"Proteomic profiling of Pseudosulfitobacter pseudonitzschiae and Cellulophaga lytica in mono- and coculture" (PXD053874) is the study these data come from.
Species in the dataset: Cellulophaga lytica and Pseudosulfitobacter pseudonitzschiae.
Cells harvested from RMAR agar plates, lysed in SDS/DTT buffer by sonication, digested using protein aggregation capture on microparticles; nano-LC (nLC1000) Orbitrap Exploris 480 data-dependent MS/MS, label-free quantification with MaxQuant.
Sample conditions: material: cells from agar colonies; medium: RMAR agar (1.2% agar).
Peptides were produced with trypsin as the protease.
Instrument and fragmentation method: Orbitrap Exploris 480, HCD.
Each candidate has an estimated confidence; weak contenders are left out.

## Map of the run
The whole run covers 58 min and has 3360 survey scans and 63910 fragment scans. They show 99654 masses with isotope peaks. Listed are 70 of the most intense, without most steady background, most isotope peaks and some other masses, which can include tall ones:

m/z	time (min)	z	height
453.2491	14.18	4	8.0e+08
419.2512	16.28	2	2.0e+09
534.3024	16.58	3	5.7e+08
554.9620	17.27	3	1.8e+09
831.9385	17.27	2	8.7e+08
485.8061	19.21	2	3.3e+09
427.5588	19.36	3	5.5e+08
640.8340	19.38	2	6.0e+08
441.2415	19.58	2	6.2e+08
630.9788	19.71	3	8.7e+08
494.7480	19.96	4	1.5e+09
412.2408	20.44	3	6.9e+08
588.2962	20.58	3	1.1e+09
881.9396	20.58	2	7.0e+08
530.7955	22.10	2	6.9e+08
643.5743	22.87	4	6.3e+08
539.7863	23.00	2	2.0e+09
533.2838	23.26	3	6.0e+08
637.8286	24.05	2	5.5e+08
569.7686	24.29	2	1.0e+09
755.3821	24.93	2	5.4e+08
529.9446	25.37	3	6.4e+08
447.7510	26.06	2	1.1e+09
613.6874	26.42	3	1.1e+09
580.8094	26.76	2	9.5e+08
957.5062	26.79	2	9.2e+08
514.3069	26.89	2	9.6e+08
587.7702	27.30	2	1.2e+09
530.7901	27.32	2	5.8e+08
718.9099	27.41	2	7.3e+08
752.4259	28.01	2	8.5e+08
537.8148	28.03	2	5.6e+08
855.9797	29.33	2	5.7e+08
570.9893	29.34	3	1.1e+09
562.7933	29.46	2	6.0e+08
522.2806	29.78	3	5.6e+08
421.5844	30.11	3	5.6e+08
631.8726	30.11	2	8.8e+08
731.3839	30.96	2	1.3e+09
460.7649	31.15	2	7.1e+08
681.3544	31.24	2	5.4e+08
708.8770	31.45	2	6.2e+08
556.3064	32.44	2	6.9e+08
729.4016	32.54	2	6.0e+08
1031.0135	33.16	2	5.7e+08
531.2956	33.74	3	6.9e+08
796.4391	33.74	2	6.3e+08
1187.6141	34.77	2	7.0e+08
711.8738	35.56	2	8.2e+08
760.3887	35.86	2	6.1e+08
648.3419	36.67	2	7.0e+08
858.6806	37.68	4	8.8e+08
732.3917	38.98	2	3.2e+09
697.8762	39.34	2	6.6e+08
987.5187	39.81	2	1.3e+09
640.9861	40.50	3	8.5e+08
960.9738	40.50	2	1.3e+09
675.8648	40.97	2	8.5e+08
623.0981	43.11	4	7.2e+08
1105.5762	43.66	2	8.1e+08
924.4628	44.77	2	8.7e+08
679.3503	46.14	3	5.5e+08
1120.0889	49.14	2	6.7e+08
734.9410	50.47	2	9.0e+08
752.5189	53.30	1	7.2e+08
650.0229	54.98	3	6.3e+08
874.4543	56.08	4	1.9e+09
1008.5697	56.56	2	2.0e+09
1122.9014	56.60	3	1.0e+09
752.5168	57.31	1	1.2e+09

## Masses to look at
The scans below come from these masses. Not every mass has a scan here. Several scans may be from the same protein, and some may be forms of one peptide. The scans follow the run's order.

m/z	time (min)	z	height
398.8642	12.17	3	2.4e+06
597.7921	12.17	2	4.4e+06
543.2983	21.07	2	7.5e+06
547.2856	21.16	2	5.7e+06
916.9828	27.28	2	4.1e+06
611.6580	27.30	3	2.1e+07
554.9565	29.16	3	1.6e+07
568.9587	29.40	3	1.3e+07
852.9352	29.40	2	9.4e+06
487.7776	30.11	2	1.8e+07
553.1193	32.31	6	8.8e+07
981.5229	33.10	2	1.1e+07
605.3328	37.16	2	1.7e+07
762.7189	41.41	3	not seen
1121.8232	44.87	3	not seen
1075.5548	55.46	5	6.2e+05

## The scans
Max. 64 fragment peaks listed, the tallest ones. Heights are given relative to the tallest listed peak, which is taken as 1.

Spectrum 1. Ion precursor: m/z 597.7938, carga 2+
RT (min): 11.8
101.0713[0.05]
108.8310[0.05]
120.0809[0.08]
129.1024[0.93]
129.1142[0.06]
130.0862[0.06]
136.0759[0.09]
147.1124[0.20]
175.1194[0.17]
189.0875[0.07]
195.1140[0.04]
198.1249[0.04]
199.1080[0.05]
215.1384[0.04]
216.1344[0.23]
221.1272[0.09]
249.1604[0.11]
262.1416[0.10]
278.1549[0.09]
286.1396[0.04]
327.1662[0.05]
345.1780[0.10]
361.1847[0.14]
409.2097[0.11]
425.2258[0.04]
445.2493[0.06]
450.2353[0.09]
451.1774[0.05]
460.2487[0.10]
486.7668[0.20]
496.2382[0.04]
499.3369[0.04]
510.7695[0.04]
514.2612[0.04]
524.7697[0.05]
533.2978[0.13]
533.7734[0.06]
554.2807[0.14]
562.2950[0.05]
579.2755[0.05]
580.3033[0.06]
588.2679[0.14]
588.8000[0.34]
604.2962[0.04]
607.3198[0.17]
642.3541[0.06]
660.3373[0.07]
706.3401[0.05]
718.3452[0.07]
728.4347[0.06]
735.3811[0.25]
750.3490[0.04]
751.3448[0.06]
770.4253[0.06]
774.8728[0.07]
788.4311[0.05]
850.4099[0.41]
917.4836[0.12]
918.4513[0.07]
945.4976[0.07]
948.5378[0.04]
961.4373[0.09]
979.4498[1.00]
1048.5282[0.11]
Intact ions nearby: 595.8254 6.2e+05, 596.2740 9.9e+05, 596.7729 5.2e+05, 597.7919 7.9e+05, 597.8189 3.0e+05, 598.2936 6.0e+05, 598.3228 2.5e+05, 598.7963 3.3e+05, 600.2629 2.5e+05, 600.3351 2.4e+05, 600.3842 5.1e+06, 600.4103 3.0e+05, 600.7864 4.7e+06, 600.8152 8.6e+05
Ion assignments:
mz,ion
175.12,y1 +R
361.18,y3 +GE
460.25,y4 +V
607.32,y5 +F
735.38,y6 +Q
850.41,y7 +D
979.45,y8 +E
554.28,y9++ +K
216.13,b2 +SK
345.18,b3 +E
588.27,b5 +DQ
718.35,y6-NH3
961.44,y8-H2O
198.12,b2-H2O
199.11,b2-NH3
327.17,b3-H2O
286.14,internal VGE
101.07,Q immonium
120.08,F immonium
129.11,R immonium
Possible peptides:
* SKEDQFVGER, probability 0.99
Protein: Uncharacterized protein (Celly_2783, F0RB23)
Likely interfering peptide: ELRDKQFMK [z=2] - y1 147.11, y2 278.15, y3 425.23, b4 514.26, b7 917.48, b8 1048.53

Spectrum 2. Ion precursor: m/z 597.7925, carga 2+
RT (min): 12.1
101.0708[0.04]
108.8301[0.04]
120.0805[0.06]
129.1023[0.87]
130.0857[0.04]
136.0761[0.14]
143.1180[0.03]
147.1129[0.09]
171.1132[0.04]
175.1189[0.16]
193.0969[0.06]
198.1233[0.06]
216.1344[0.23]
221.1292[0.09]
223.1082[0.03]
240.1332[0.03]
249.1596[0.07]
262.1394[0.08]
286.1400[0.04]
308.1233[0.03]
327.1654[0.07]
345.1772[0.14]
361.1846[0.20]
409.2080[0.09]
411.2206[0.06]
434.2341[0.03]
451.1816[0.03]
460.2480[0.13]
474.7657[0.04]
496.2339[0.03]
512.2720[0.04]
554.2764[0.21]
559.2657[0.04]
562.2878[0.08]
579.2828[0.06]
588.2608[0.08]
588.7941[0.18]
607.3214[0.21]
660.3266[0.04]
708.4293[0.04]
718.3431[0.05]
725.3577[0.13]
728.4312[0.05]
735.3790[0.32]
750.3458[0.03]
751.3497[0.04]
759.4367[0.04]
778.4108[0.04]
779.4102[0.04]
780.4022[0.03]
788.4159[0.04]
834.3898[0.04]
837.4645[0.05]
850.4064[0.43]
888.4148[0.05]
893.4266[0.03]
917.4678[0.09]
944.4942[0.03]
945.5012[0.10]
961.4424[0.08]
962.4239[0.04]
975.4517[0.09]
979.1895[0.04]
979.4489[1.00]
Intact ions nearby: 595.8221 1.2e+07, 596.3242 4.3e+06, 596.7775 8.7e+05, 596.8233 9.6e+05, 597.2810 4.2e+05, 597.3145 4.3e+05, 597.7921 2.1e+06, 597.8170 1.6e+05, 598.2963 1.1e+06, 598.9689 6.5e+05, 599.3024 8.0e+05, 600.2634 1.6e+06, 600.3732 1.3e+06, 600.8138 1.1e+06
The same precursor as scan 1 and at about the same time. Recurring here: scan 1's y1, y3, y4, y5, y6, y7, y8 and y9++.
Ion assignments:
mz,ion
175.12,y1 +R
361.18,y3 +GE
460.25,y4 +V
607.32,y5 +F
735.38,y6 +Q
850.41,y7 +D
979.45,y8 +E
554.28,y9++ +K
216.13,b2 +SK
345.18,b3 +E
588.26,b5 +DQ
961.44,y8-H2O
962.42,y8-NH3
198.12,b2-H2O
327.17,b3-H2O
286.14,internal VGE
101.07,Q immonium
120.08,F immonium
Possible peptides:
* SKEDQFVGER, probability 0.99
Protein: Uncharacterized protein (Celly_2783, F0RB23)

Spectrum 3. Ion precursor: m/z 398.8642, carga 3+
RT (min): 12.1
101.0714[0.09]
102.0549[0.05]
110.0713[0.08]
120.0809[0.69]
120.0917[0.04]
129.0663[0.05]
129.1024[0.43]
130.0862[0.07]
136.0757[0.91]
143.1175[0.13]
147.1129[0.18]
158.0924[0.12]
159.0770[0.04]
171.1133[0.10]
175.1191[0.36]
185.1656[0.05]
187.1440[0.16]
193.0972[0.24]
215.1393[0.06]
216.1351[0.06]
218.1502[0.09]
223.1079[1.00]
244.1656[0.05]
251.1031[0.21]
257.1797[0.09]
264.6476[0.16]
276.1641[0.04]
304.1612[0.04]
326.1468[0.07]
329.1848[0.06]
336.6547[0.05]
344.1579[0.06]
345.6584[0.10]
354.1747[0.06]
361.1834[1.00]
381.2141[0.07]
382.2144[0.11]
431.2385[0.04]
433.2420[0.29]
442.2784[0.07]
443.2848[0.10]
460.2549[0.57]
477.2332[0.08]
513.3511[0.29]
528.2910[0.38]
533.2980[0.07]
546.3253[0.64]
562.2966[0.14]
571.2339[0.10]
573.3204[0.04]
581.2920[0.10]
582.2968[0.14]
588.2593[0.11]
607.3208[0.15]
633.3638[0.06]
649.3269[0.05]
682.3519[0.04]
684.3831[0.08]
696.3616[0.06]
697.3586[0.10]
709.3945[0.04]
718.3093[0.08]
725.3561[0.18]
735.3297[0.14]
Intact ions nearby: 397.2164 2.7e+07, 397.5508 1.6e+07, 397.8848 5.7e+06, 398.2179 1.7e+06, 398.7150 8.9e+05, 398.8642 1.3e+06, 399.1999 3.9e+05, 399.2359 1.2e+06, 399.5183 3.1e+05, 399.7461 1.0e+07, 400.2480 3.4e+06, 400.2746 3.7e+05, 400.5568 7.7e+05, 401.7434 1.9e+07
The same neutral mass as scan 2, at another charge and at about the same time. Shared peaks include scan 2's b2, b5, y1, y3, y4 and y5.
Ion assignments:
mz,ion
175.12,y1 +R
304.16,y2 +E
361.18,y3 +G
460.25,y4 +V
607.32,y5 +F
216.14,b2 +SK
588.26,b5 +EDQ
735.33,b6 +F
158.09,y1-NH3
344.16,y3-NH3
571.23,b5-NH3
718.31,b6-NH3
101.07,Q immonium
102.05,E immonium
120.08,F immonium
Possible peptides:
* SKEDQFVGER, probability 0.98
Protein: Uncharacterized protein (Celly_2783, F0RB23)

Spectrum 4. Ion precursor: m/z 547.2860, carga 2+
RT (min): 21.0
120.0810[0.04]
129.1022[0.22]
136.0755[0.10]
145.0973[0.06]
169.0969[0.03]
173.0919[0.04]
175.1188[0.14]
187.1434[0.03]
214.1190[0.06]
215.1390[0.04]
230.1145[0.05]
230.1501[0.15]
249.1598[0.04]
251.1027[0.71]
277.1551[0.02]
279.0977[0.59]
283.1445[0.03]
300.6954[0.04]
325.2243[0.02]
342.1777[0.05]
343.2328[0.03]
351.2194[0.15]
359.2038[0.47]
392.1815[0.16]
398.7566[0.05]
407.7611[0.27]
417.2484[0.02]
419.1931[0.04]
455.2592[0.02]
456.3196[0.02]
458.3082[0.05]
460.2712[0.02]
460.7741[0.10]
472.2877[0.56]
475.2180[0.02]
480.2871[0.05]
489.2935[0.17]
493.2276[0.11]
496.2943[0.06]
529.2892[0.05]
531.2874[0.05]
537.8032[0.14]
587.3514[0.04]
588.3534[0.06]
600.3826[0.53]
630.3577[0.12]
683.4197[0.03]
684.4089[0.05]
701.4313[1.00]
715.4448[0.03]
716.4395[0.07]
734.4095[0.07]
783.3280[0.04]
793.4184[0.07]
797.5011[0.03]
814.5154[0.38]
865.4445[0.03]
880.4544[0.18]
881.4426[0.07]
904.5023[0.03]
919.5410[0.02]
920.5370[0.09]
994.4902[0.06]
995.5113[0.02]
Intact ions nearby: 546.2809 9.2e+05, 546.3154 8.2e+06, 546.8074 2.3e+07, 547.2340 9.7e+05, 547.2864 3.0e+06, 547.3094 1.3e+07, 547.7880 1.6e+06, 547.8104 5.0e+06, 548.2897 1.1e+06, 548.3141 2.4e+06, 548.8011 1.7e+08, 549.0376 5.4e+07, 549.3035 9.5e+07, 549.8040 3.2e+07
Ion assignments:
mz,ion
175.12,y1 +R
417.25,y3 +LE
531.29,y4 +N
630.36,y5 +V
793.42,y6 +Y
880.45,y7 +S
994.49,y8 +N
214.12,b2 +VN
283.14,b3-H2O
136.08,Y immonium
Possible peptides:
* VNSYVNLER, probability 0.90
Protein: Riboflavin synthase (Celly_1272, F0RGS1)

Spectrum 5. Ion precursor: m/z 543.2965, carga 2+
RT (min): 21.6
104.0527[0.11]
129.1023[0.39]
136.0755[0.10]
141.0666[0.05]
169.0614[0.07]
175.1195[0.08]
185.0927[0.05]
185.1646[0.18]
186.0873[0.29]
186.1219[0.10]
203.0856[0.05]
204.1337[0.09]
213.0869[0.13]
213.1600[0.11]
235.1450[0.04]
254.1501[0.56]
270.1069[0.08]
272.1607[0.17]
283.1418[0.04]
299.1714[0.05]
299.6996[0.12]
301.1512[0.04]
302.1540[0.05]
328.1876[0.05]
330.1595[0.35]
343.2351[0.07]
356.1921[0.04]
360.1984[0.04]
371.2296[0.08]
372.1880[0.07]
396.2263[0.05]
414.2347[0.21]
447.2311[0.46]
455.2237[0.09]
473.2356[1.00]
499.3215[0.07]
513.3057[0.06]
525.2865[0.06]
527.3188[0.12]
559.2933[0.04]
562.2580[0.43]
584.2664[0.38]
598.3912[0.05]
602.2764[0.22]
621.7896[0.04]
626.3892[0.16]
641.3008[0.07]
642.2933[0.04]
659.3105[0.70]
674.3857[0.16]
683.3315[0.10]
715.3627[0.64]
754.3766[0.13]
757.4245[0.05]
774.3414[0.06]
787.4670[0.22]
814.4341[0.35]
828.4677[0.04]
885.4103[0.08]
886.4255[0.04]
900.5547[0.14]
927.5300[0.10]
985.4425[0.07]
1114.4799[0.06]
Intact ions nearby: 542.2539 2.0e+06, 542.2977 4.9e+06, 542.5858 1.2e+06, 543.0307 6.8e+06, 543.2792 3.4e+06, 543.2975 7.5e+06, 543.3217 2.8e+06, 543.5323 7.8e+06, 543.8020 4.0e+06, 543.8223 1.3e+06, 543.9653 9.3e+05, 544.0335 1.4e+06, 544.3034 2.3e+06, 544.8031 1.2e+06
Ion assignments:
mz,ion
204.13,y2 +GK
473.24,y5 +PGD
602.28,y6 +E
715.36,y7 +L
814.43,y8 +V
272.16,b3 +GTL
371.23,b4 +V
129.10,y1-H2O
186.12,y2-H2O
301.15,y3-H2O
455.22,y5-H2O
584.27,y6-H2O
141.07,b2-H2O
254.15,b3-H2O
343.24,a4
270.11,internal PGD
Possible peptides:
* GTLVLEPGDGK, probability 0.99
Protein: Uncharacterized protein (Celly_2783, F0RB23)
Likely interfering peptide: IGKDIVMAVKEGGPDPDSNAR [z=4] - y1 175.12, y3 360.20, b4 414.23, y4 447.23, b5 527.32, y5 562.26, b6 626.39, y6 659.31, b7 757.42, y7 774.34, b8 828.47, b9 927.53, y11 1114.48

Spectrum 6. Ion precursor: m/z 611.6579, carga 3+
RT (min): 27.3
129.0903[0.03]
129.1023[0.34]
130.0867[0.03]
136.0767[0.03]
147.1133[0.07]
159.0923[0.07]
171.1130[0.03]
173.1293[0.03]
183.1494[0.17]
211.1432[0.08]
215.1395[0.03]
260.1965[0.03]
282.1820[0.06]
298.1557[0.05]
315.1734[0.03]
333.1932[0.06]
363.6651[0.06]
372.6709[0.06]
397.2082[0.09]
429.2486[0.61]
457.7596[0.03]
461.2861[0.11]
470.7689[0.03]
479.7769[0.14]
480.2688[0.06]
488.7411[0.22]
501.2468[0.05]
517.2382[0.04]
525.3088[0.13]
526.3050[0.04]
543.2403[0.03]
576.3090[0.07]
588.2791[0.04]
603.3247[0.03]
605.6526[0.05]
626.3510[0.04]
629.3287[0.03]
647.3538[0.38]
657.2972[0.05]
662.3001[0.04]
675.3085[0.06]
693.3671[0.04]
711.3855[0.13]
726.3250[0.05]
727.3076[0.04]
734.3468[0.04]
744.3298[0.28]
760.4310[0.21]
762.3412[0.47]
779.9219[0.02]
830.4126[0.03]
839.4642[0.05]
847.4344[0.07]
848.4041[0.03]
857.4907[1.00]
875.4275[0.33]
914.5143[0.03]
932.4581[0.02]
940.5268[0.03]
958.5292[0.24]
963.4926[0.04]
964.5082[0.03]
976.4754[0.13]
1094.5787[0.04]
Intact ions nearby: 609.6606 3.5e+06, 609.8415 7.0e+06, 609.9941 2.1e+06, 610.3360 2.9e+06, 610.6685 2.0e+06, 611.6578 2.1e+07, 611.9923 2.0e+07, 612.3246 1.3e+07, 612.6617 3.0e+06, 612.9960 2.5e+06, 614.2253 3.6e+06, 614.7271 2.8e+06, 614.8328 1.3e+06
Ion assignments:
mz,ion
147.11,y1 +K
333.19,y2 +W
461.29,y3 +K
576.31,y4 +D
647.35,y5 +A
760.43,y6 +I
857.49,y7 +P
429.25,y7++
958.53,y8 +T
479.78,y8++
517.24,b4
588.28,b5 +A
675.31,b6 +S
762.34,b7 +S
875.43,b8 +I
976.48,b9 +T
488.74,b9++
629.33,b12++ +PIA
129.10,y1-H2O
130.09,y1-NH3
315.17,y5-H2O++
940.53,y8-H2O
470.77,y8-H2O++
298.16,b2-NH3
657.30,b6-H2O
744.33,b7-H2O
372.67,b7-H2O++
734.35,a7
847.43,a8
605.65,p-H2O+++
183.15,internal PI-CO
211.14,internal PI
215.14,internal IT
282.18,internal PIA
397.21,internal PIAD
501.25,internal ADKW
711.39,internal PIADKW
159.09,W immonium
Possible peptides:
* KWSDASSITPIADKWK, probability 0.99
Protein: Uncharacterized protein (Celly_2783, F0RB23)

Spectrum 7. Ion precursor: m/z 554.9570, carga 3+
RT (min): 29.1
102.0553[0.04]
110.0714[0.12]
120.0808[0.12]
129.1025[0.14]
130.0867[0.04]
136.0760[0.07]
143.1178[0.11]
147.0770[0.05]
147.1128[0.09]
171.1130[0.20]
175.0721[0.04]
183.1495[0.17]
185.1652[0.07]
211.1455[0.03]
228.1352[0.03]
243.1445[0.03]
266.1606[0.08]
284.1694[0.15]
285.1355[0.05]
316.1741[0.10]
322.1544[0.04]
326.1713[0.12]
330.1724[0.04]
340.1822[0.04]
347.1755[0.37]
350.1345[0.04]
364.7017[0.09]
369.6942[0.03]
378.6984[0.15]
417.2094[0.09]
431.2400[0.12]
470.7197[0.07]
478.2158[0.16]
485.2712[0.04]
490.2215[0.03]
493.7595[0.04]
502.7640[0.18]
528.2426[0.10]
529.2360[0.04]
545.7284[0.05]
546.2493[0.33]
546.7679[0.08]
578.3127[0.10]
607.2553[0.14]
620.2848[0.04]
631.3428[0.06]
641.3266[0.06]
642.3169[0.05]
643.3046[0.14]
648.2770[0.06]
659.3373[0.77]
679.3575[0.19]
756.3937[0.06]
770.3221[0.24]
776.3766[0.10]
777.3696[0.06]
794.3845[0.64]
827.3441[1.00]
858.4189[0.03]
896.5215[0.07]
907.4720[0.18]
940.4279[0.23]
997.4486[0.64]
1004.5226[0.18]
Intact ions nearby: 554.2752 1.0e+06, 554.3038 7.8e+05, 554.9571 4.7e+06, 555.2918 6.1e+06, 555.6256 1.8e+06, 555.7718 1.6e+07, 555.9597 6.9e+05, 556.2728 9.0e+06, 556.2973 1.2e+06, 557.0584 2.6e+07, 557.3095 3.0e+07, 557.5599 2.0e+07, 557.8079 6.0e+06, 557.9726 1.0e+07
Ion assignments:
mz,ion
147.11,y1 +K
284.17,y2 +H
431.24,y3 +F
578.31,y4 +F
679.36,y5 +T
340.18,y5++
794.38,y6 +D
907.47,y7 +I
1004.52,y8 +P
502.76,y8++
175.07,b2 +SS
417.21,b4 +NK
546.25,b5 +E
659.34,b6 +I
330.17,b6++
756.39,b7 +P
378.70,b7++
129.10,y1-H2O
130.09,y1-NH3
266.16,y2-H2O
776.38,y6-H2O
493.76,y8-H2O++
528.24,b5-H2O
641.33,b6-H2O
642.32,b6-NH3
369.69,b7-H2O++
147.08,a2
631.34,a6
183.15,internal IP-CO
211.15,internal IP
243.14,internal NK
285.14,internal FH
326.17,internal PID
485.27,internal NKEI
102.06,E immonium
110.07,H immonium
120.08,F immonium
Possible peptides:
* SSNKEIPIDTFFHK, probability 0.99
Protein: Uncharacterized protein (Celly_2783, F0RB23)

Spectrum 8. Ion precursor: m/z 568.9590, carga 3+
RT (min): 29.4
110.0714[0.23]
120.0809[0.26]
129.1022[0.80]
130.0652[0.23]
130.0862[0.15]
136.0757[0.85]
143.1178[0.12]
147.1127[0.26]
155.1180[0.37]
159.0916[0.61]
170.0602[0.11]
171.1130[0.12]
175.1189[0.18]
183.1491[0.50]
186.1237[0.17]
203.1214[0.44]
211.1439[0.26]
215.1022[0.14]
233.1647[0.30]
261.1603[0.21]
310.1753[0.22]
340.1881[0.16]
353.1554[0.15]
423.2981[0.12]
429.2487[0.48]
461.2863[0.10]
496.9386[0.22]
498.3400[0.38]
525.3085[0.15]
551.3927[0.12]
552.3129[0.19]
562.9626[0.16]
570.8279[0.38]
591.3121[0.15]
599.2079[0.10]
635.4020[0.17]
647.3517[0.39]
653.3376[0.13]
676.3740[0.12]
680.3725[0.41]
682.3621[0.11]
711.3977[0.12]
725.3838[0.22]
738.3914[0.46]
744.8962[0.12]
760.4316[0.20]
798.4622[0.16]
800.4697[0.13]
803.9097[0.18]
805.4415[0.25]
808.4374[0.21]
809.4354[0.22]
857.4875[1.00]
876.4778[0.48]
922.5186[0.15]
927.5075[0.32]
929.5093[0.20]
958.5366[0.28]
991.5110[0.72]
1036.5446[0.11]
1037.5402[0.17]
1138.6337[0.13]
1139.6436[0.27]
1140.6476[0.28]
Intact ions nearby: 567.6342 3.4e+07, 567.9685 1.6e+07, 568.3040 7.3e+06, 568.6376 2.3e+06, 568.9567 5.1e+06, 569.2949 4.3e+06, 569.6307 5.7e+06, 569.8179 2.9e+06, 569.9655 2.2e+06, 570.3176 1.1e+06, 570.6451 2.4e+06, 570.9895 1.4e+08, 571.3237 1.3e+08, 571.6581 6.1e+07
Against scan 6, the neutral mass is about 128.10 Da lighter. Recurring here: scan 6's y1, y3, y5, y6, y7, y7++ and y8.
Ion assignments:
mz,ion
147.11,y1 +K
461.29,y3 +KW
647.35,y5 +AD
760.43,y6 +I
857.49,y7 +P
429.25,y7++
958.54,y8 +T
129.10,y1-H2O
130.09,y1-NH3
1140.65,y10-H2O
570.83,y10-H2O++
159.09,W immonium
Possible peptides:
* WSDASSITPIADKWK, probability 0.90
Protein: Uncharacterized protein (Celly_2783, F0RB23)

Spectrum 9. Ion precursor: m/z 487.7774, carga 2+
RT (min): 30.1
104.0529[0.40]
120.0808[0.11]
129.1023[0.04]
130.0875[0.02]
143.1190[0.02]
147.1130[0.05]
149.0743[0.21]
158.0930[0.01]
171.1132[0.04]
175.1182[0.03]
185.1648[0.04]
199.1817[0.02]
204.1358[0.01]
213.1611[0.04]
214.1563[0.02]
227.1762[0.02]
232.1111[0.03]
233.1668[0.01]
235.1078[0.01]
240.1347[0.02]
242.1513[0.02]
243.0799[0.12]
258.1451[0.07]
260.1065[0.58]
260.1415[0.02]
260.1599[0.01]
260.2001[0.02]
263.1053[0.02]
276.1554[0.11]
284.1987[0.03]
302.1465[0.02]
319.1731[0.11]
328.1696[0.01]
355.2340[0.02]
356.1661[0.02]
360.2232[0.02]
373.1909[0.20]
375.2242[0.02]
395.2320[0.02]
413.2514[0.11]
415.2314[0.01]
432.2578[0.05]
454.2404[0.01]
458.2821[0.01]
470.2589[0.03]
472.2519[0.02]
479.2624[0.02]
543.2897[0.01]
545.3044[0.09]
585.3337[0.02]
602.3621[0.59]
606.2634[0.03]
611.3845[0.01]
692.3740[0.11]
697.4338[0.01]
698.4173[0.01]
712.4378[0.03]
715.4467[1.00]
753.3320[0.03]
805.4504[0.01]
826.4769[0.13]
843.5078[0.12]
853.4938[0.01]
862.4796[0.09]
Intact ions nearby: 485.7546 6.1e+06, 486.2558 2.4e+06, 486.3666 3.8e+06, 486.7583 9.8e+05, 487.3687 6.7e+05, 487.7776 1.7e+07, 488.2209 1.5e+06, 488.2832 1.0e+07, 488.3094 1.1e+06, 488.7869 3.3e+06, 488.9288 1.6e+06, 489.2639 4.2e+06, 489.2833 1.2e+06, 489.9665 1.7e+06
Ion assignments:
mz,ion
175.12,y1 +R
319.17,y3 +GS
432.26,y4 +I
602.36,y6 +LG
715.45,y7 +L
843.51,y8 +Q
260.11,b2 +MQ
373.19,b3 +L
158.09,y1-NH3
302.15,y3-NH3
415.23,y4-NH3
472.25,y5-NH3
585.33,y6-NH3
697.43,y7-H2O
698.42,y7-NH3
826.48,y8-NH3
413.25,y8-H2O++
243.08,b2-NH3
356.17,b3-NH3
232.11,a2
479.26,p-NH3++
143.12,internal LG-CO
171.11,internal LG
199.18,internal LL-CO
214.16,internal QL-CO
227.18,internal LL
240.13,internal IGS-H2O
242.15,internal QL
258.15,internal IGS
284.20,internal LLG
355.23,internal QLL
104.05,M immonium
Possible peptides:
* MQLLGIGSR, probability 0.99
Protein: Uncharacterized protein (Celly_2783, F0RB23)

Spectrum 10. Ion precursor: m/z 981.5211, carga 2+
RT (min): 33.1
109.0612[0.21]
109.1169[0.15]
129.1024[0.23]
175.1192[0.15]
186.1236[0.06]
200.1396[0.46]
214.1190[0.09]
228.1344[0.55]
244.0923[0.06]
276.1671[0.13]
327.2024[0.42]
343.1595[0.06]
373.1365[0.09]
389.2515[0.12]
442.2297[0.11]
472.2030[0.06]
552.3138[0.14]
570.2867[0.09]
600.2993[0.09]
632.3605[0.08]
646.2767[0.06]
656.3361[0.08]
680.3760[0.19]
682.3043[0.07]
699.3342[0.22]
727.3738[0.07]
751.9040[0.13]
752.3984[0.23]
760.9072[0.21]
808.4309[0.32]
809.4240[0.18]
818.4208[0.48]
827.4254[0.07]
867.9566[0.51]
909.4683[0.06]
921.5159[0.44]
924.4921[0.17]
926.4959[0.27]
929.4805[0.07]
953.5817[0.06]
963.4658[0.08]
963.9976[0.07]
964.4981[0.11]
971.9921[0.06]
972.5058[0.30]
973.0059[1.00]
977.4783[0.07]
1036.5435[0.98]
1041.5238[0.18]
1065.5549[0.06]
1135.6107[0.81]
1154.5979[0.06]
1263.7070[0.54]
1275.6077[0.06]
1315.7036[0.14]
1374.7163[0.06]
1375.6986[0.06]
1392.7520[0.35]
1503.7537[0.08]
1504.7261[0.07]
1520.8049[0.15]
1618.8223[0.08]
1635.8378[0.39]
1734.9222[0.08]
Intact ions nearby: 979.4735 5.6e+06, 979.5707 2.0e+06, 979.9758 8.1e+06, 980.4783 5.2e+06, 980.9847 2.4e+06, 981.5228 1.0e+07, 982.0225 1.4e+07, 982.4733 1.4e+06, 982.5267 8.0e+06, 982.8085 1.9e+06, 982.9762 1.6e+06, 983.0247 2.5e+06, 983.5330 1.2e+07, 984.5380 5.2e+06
Ion assignments:
mz,ion
175.12,y1 +R
276.17,y2 +T
389.25,y3 +I
552.31,y4 +Y
680.38,y5 +Q
808.43,y6 +Q
921.52,y7 +L
1036.54,y8 +D
1135.61,y9 +V
1263.71,y10 +K
632.36,y10++
1392.75,y11 +E
1520.80,y12 +Q
760.91,y12++
1635.84,y13 +D
818.42,y13++
867.96,y14++ +V
924.49,y15++ +L
228.13,b2 +NL
327.20,b3 +V
442.23,b4 +D
570.29,b5 +Q
699.33,b6 +E
827.43,b7 +K
926.50,b8 +V
1041.52,b9 +D
1154.60,b10 +L
751.90,y12-H2O++
752.40,y12-NH3++
1618.82,y13-NH3
682.30,b6-NH3
909.47,b8-NH3
200.14,a2
972.51,p-H2O++
973.01,p-NH3++
244.09,internal DQ
343.16,internal VDQ
373.14,internal DQE
472.20,internal VDQE
Possible peptides:
* NLVDQEKVDLQQYITR, probability 0.99
Protein: Uncharacterized protein (Celly_2783, F0RB23)

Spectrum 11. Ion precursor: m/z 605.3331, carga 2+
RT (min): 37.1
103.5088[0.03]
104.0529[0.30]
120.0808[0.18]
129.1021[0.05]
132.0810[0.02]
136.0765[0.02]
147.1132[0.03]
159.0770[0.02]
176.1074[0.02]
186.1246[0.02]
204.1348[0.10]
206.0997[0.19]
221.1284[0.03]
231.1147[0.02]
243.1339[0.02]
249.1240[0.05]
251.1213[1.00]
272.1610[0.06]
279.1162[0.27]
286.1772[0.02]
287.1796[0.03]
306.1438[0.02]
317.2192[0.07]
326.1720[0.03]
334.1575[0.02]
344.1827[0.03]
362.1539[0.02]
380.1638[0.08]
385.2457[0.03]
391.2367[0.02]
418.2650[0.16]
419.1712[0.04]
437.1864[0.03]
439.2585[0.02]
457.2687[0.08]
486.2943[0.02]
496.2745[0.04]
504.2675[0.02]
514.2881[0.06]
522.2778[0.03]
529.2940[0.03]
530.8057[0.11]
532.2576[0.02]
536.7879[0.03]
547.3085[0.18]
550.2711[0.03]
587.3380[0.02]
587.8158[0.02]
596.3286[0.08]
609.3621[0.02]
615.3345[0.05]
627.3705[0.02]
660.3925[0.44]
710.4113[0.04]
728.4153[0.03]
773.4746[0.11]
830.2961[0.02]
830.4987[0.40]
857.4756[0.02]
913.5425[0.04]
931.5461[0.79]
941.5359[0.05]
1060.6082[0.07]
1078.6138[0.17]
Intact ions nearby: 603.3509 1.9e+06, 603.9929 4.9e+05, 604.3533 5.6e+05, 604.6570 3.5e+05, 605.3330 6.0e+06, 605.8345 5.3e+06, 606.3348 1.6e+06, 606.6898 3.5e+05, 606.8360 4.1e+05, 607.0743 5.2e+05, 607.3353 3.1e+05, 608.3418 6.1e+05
Ion assignments:
mz,ion
147.11,y1 +K
204.13,y2 +G
317.22,y3 +L
418.27,y4 +T
547.31,y5 +E
660.39,y6 +I
773.47,y7 +I
830.50,y8 +G
931.55,y9 +T
1078.61,y10 +F
279.12,b2 +MF
380.16,b3 +T
437.19,b4 +G
550.27,b5 +I
129.10,y1-H2O
186.12,y2-H2O
529.29,y5-H2O
913.54,y9-H2O
457.27,y9-H2O++
1060.61,y10-H2O
530.81,y10-H2O++
362.15,b3-H2O
419.17,b4-H2O
532.26,b5-H2O
251.12,a2
522.28,a5
596.33,p-H2O++
159.08,internal TG
221.13,internal FT-CO
231.11,internal FT-H2O
243.13,internal IE
249.12,internal FT
272.16,internal TGI
306.14,internal FTG
326.17,internal IET-H2O
344.18,internal IET
385.25,internal TGII
104.05,M immonium
120.08,F immonium
Possible peptides:
* MFTGIIETLGK, probability 0.99
Protein: Riboflavin synthase (Celly_1272, F0RGS1)

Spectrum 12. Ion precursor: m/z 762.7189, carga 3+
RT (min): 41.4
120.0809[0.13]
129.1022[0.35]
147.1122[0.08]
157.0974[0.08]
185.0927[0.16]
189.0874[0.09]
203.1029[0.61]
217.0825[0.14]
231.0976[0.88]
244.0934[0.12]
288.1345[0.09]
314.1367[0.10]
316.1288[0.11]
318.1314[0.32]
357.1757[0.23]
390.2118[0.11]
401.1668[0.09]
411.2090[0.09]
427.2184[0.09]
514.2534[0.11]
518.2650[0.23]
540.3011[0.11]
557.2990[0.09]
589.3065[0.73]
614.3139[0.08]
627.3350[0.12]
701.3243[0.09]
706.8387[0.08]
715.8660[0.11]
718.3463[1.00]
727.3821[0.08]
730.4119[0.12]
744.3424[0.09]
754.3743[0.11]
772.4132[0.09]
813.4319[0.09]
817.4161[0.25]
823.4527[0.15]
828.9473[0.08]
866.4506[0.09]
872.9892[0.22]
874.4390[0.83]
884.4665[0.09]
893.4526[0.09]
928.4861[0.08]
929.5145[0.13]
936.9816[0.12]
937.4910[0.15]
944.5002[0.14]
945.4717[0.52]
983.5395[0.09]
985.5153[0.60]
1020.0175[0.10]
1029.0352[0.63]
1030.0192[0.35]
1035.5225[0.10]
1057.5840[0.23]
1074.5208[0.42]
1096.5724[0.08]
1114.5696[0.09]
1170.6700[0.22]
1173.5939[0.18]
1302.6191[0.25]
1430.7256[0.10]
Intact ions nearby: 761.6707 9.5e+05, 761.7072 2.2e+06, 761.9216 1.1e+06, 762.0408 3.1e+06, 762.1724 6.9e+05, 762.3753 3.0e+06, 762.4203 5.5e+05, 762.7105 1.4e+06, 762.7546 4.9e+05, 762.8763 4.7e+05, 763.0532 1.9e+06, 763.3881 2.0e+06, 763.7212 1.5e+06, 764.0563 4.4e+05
Ion assignments: nothing assigned
Possible peptides: none found

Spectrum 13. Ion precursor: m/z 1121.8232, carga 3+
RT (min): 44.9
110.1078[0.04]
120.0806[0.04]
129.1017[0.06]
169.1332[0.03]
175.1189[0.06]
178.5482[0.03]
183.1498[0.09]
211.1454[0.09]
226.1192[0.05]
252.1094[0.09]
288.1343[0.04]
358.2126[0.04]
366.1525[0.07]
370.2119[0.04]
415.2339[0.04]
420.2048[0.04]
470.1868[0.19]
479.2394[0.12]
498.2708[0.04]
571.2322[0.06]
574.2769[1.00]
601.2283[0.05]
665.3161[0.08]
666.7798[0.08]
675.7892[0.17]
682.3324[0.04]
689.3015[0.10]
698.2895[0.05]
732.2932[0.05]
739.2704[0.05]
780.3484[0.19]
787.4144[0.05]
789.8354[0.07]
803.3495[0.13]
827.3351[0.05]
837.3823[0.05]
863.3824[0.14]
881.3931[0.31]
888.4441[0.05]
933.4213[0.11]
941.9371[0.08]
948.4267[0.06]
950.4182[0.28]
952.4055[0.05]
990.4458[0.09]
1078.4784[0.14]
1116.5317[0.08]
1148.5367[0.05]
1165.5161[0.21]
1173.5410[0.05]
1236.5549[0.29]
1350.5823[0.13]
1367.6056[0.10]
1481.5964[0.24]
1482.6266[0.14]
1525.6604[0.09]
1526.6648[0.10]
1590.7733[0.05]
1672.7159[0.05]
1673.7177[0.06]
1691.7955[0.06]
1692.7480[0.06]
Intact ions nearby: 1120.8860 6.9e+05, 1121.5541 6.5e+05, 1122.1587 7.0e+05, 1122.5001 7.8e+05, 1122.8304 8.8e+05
Ion assignments: nothing assigned
Possible peptides: no peptide assigned

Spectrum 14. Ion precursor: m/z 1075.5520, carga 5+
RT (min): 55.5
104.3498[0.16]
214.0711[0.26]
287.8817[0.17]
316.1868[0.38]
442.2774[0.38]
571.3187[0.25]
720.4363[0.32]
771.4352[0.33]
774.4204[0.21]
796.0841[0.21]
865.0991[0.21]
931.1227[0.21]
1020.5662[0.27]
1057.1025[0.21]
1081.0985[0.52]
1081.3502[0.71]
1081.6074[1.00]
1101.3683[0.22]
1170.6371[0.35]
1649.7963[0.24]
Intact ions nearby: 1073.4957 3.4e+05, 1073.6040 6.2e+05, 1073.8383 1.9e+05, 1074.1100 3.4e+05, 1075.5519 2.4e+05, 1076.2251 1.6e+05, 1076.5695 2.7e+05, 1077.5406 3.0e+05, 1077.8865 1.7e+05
Ion assignments: nothing assigned
Possible peptides: no confident match

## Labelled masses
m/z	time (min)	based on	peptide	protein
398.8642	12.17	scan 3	SKEDQFVGER	Uncharacterized protein (F0RB23)
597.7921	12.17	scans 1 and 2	SKEDQFVGER	Uncharacterized protein (F0RB23)
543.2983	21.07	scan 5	GTLVLEPGDGK	Uncharacterized protein (F0RB23)
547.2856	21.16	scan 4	VNSYVNLER	Riboflavin synthase (F0RGS1)
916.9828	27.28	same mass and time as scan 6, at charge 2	KWSDASSITPIADKWK	Uncharacterized protein (F0RB23)
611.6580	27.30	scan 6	KWSDASSITPIADKWK	Uncharacterized protein (F0RB23)
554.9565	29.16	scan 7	SSNKEIPIDTFFHK	Uncharacterized protein (F0RB23)
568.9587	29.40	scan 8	WSDASSITPIADKWK	Uncharacterized protein (F0RB23)
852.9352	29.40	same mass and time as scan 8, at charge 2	WSDASSITPIADKWK	Uncharacterized protein (F0RB23)
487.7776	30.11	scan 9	MQLLGIGSR	Uncharacterized protein (F0RB23)
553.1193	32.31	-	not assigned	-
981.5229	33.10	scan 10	NLVDQEKVDLQQYITR	Uncharacterized protein (F0RB23)
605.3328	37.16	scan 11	MFTGIIETLGK	Riboflavin synthase (F0RGS1)
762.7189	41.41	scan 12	not assigned	-
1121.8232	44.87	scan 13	not assigned	-
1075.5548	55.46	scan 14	not assigned	-

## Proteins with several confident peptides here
- Scans 1, 2, 3, 5, 6, 7, 8, 9 and 10: 7 peptides of Uncharacterized protein (Celly_2783, F0RB23). These scans cover residues 1-9, 74-89, 91-115, 135-150 and 164-173 of its 175 residues.
- Scans 4 and 11: 2 peptides of Riboflavin synthase (Celly_1272, F0RGS1). These scans cover residues 1-11 and 76-84 of its 194 residues.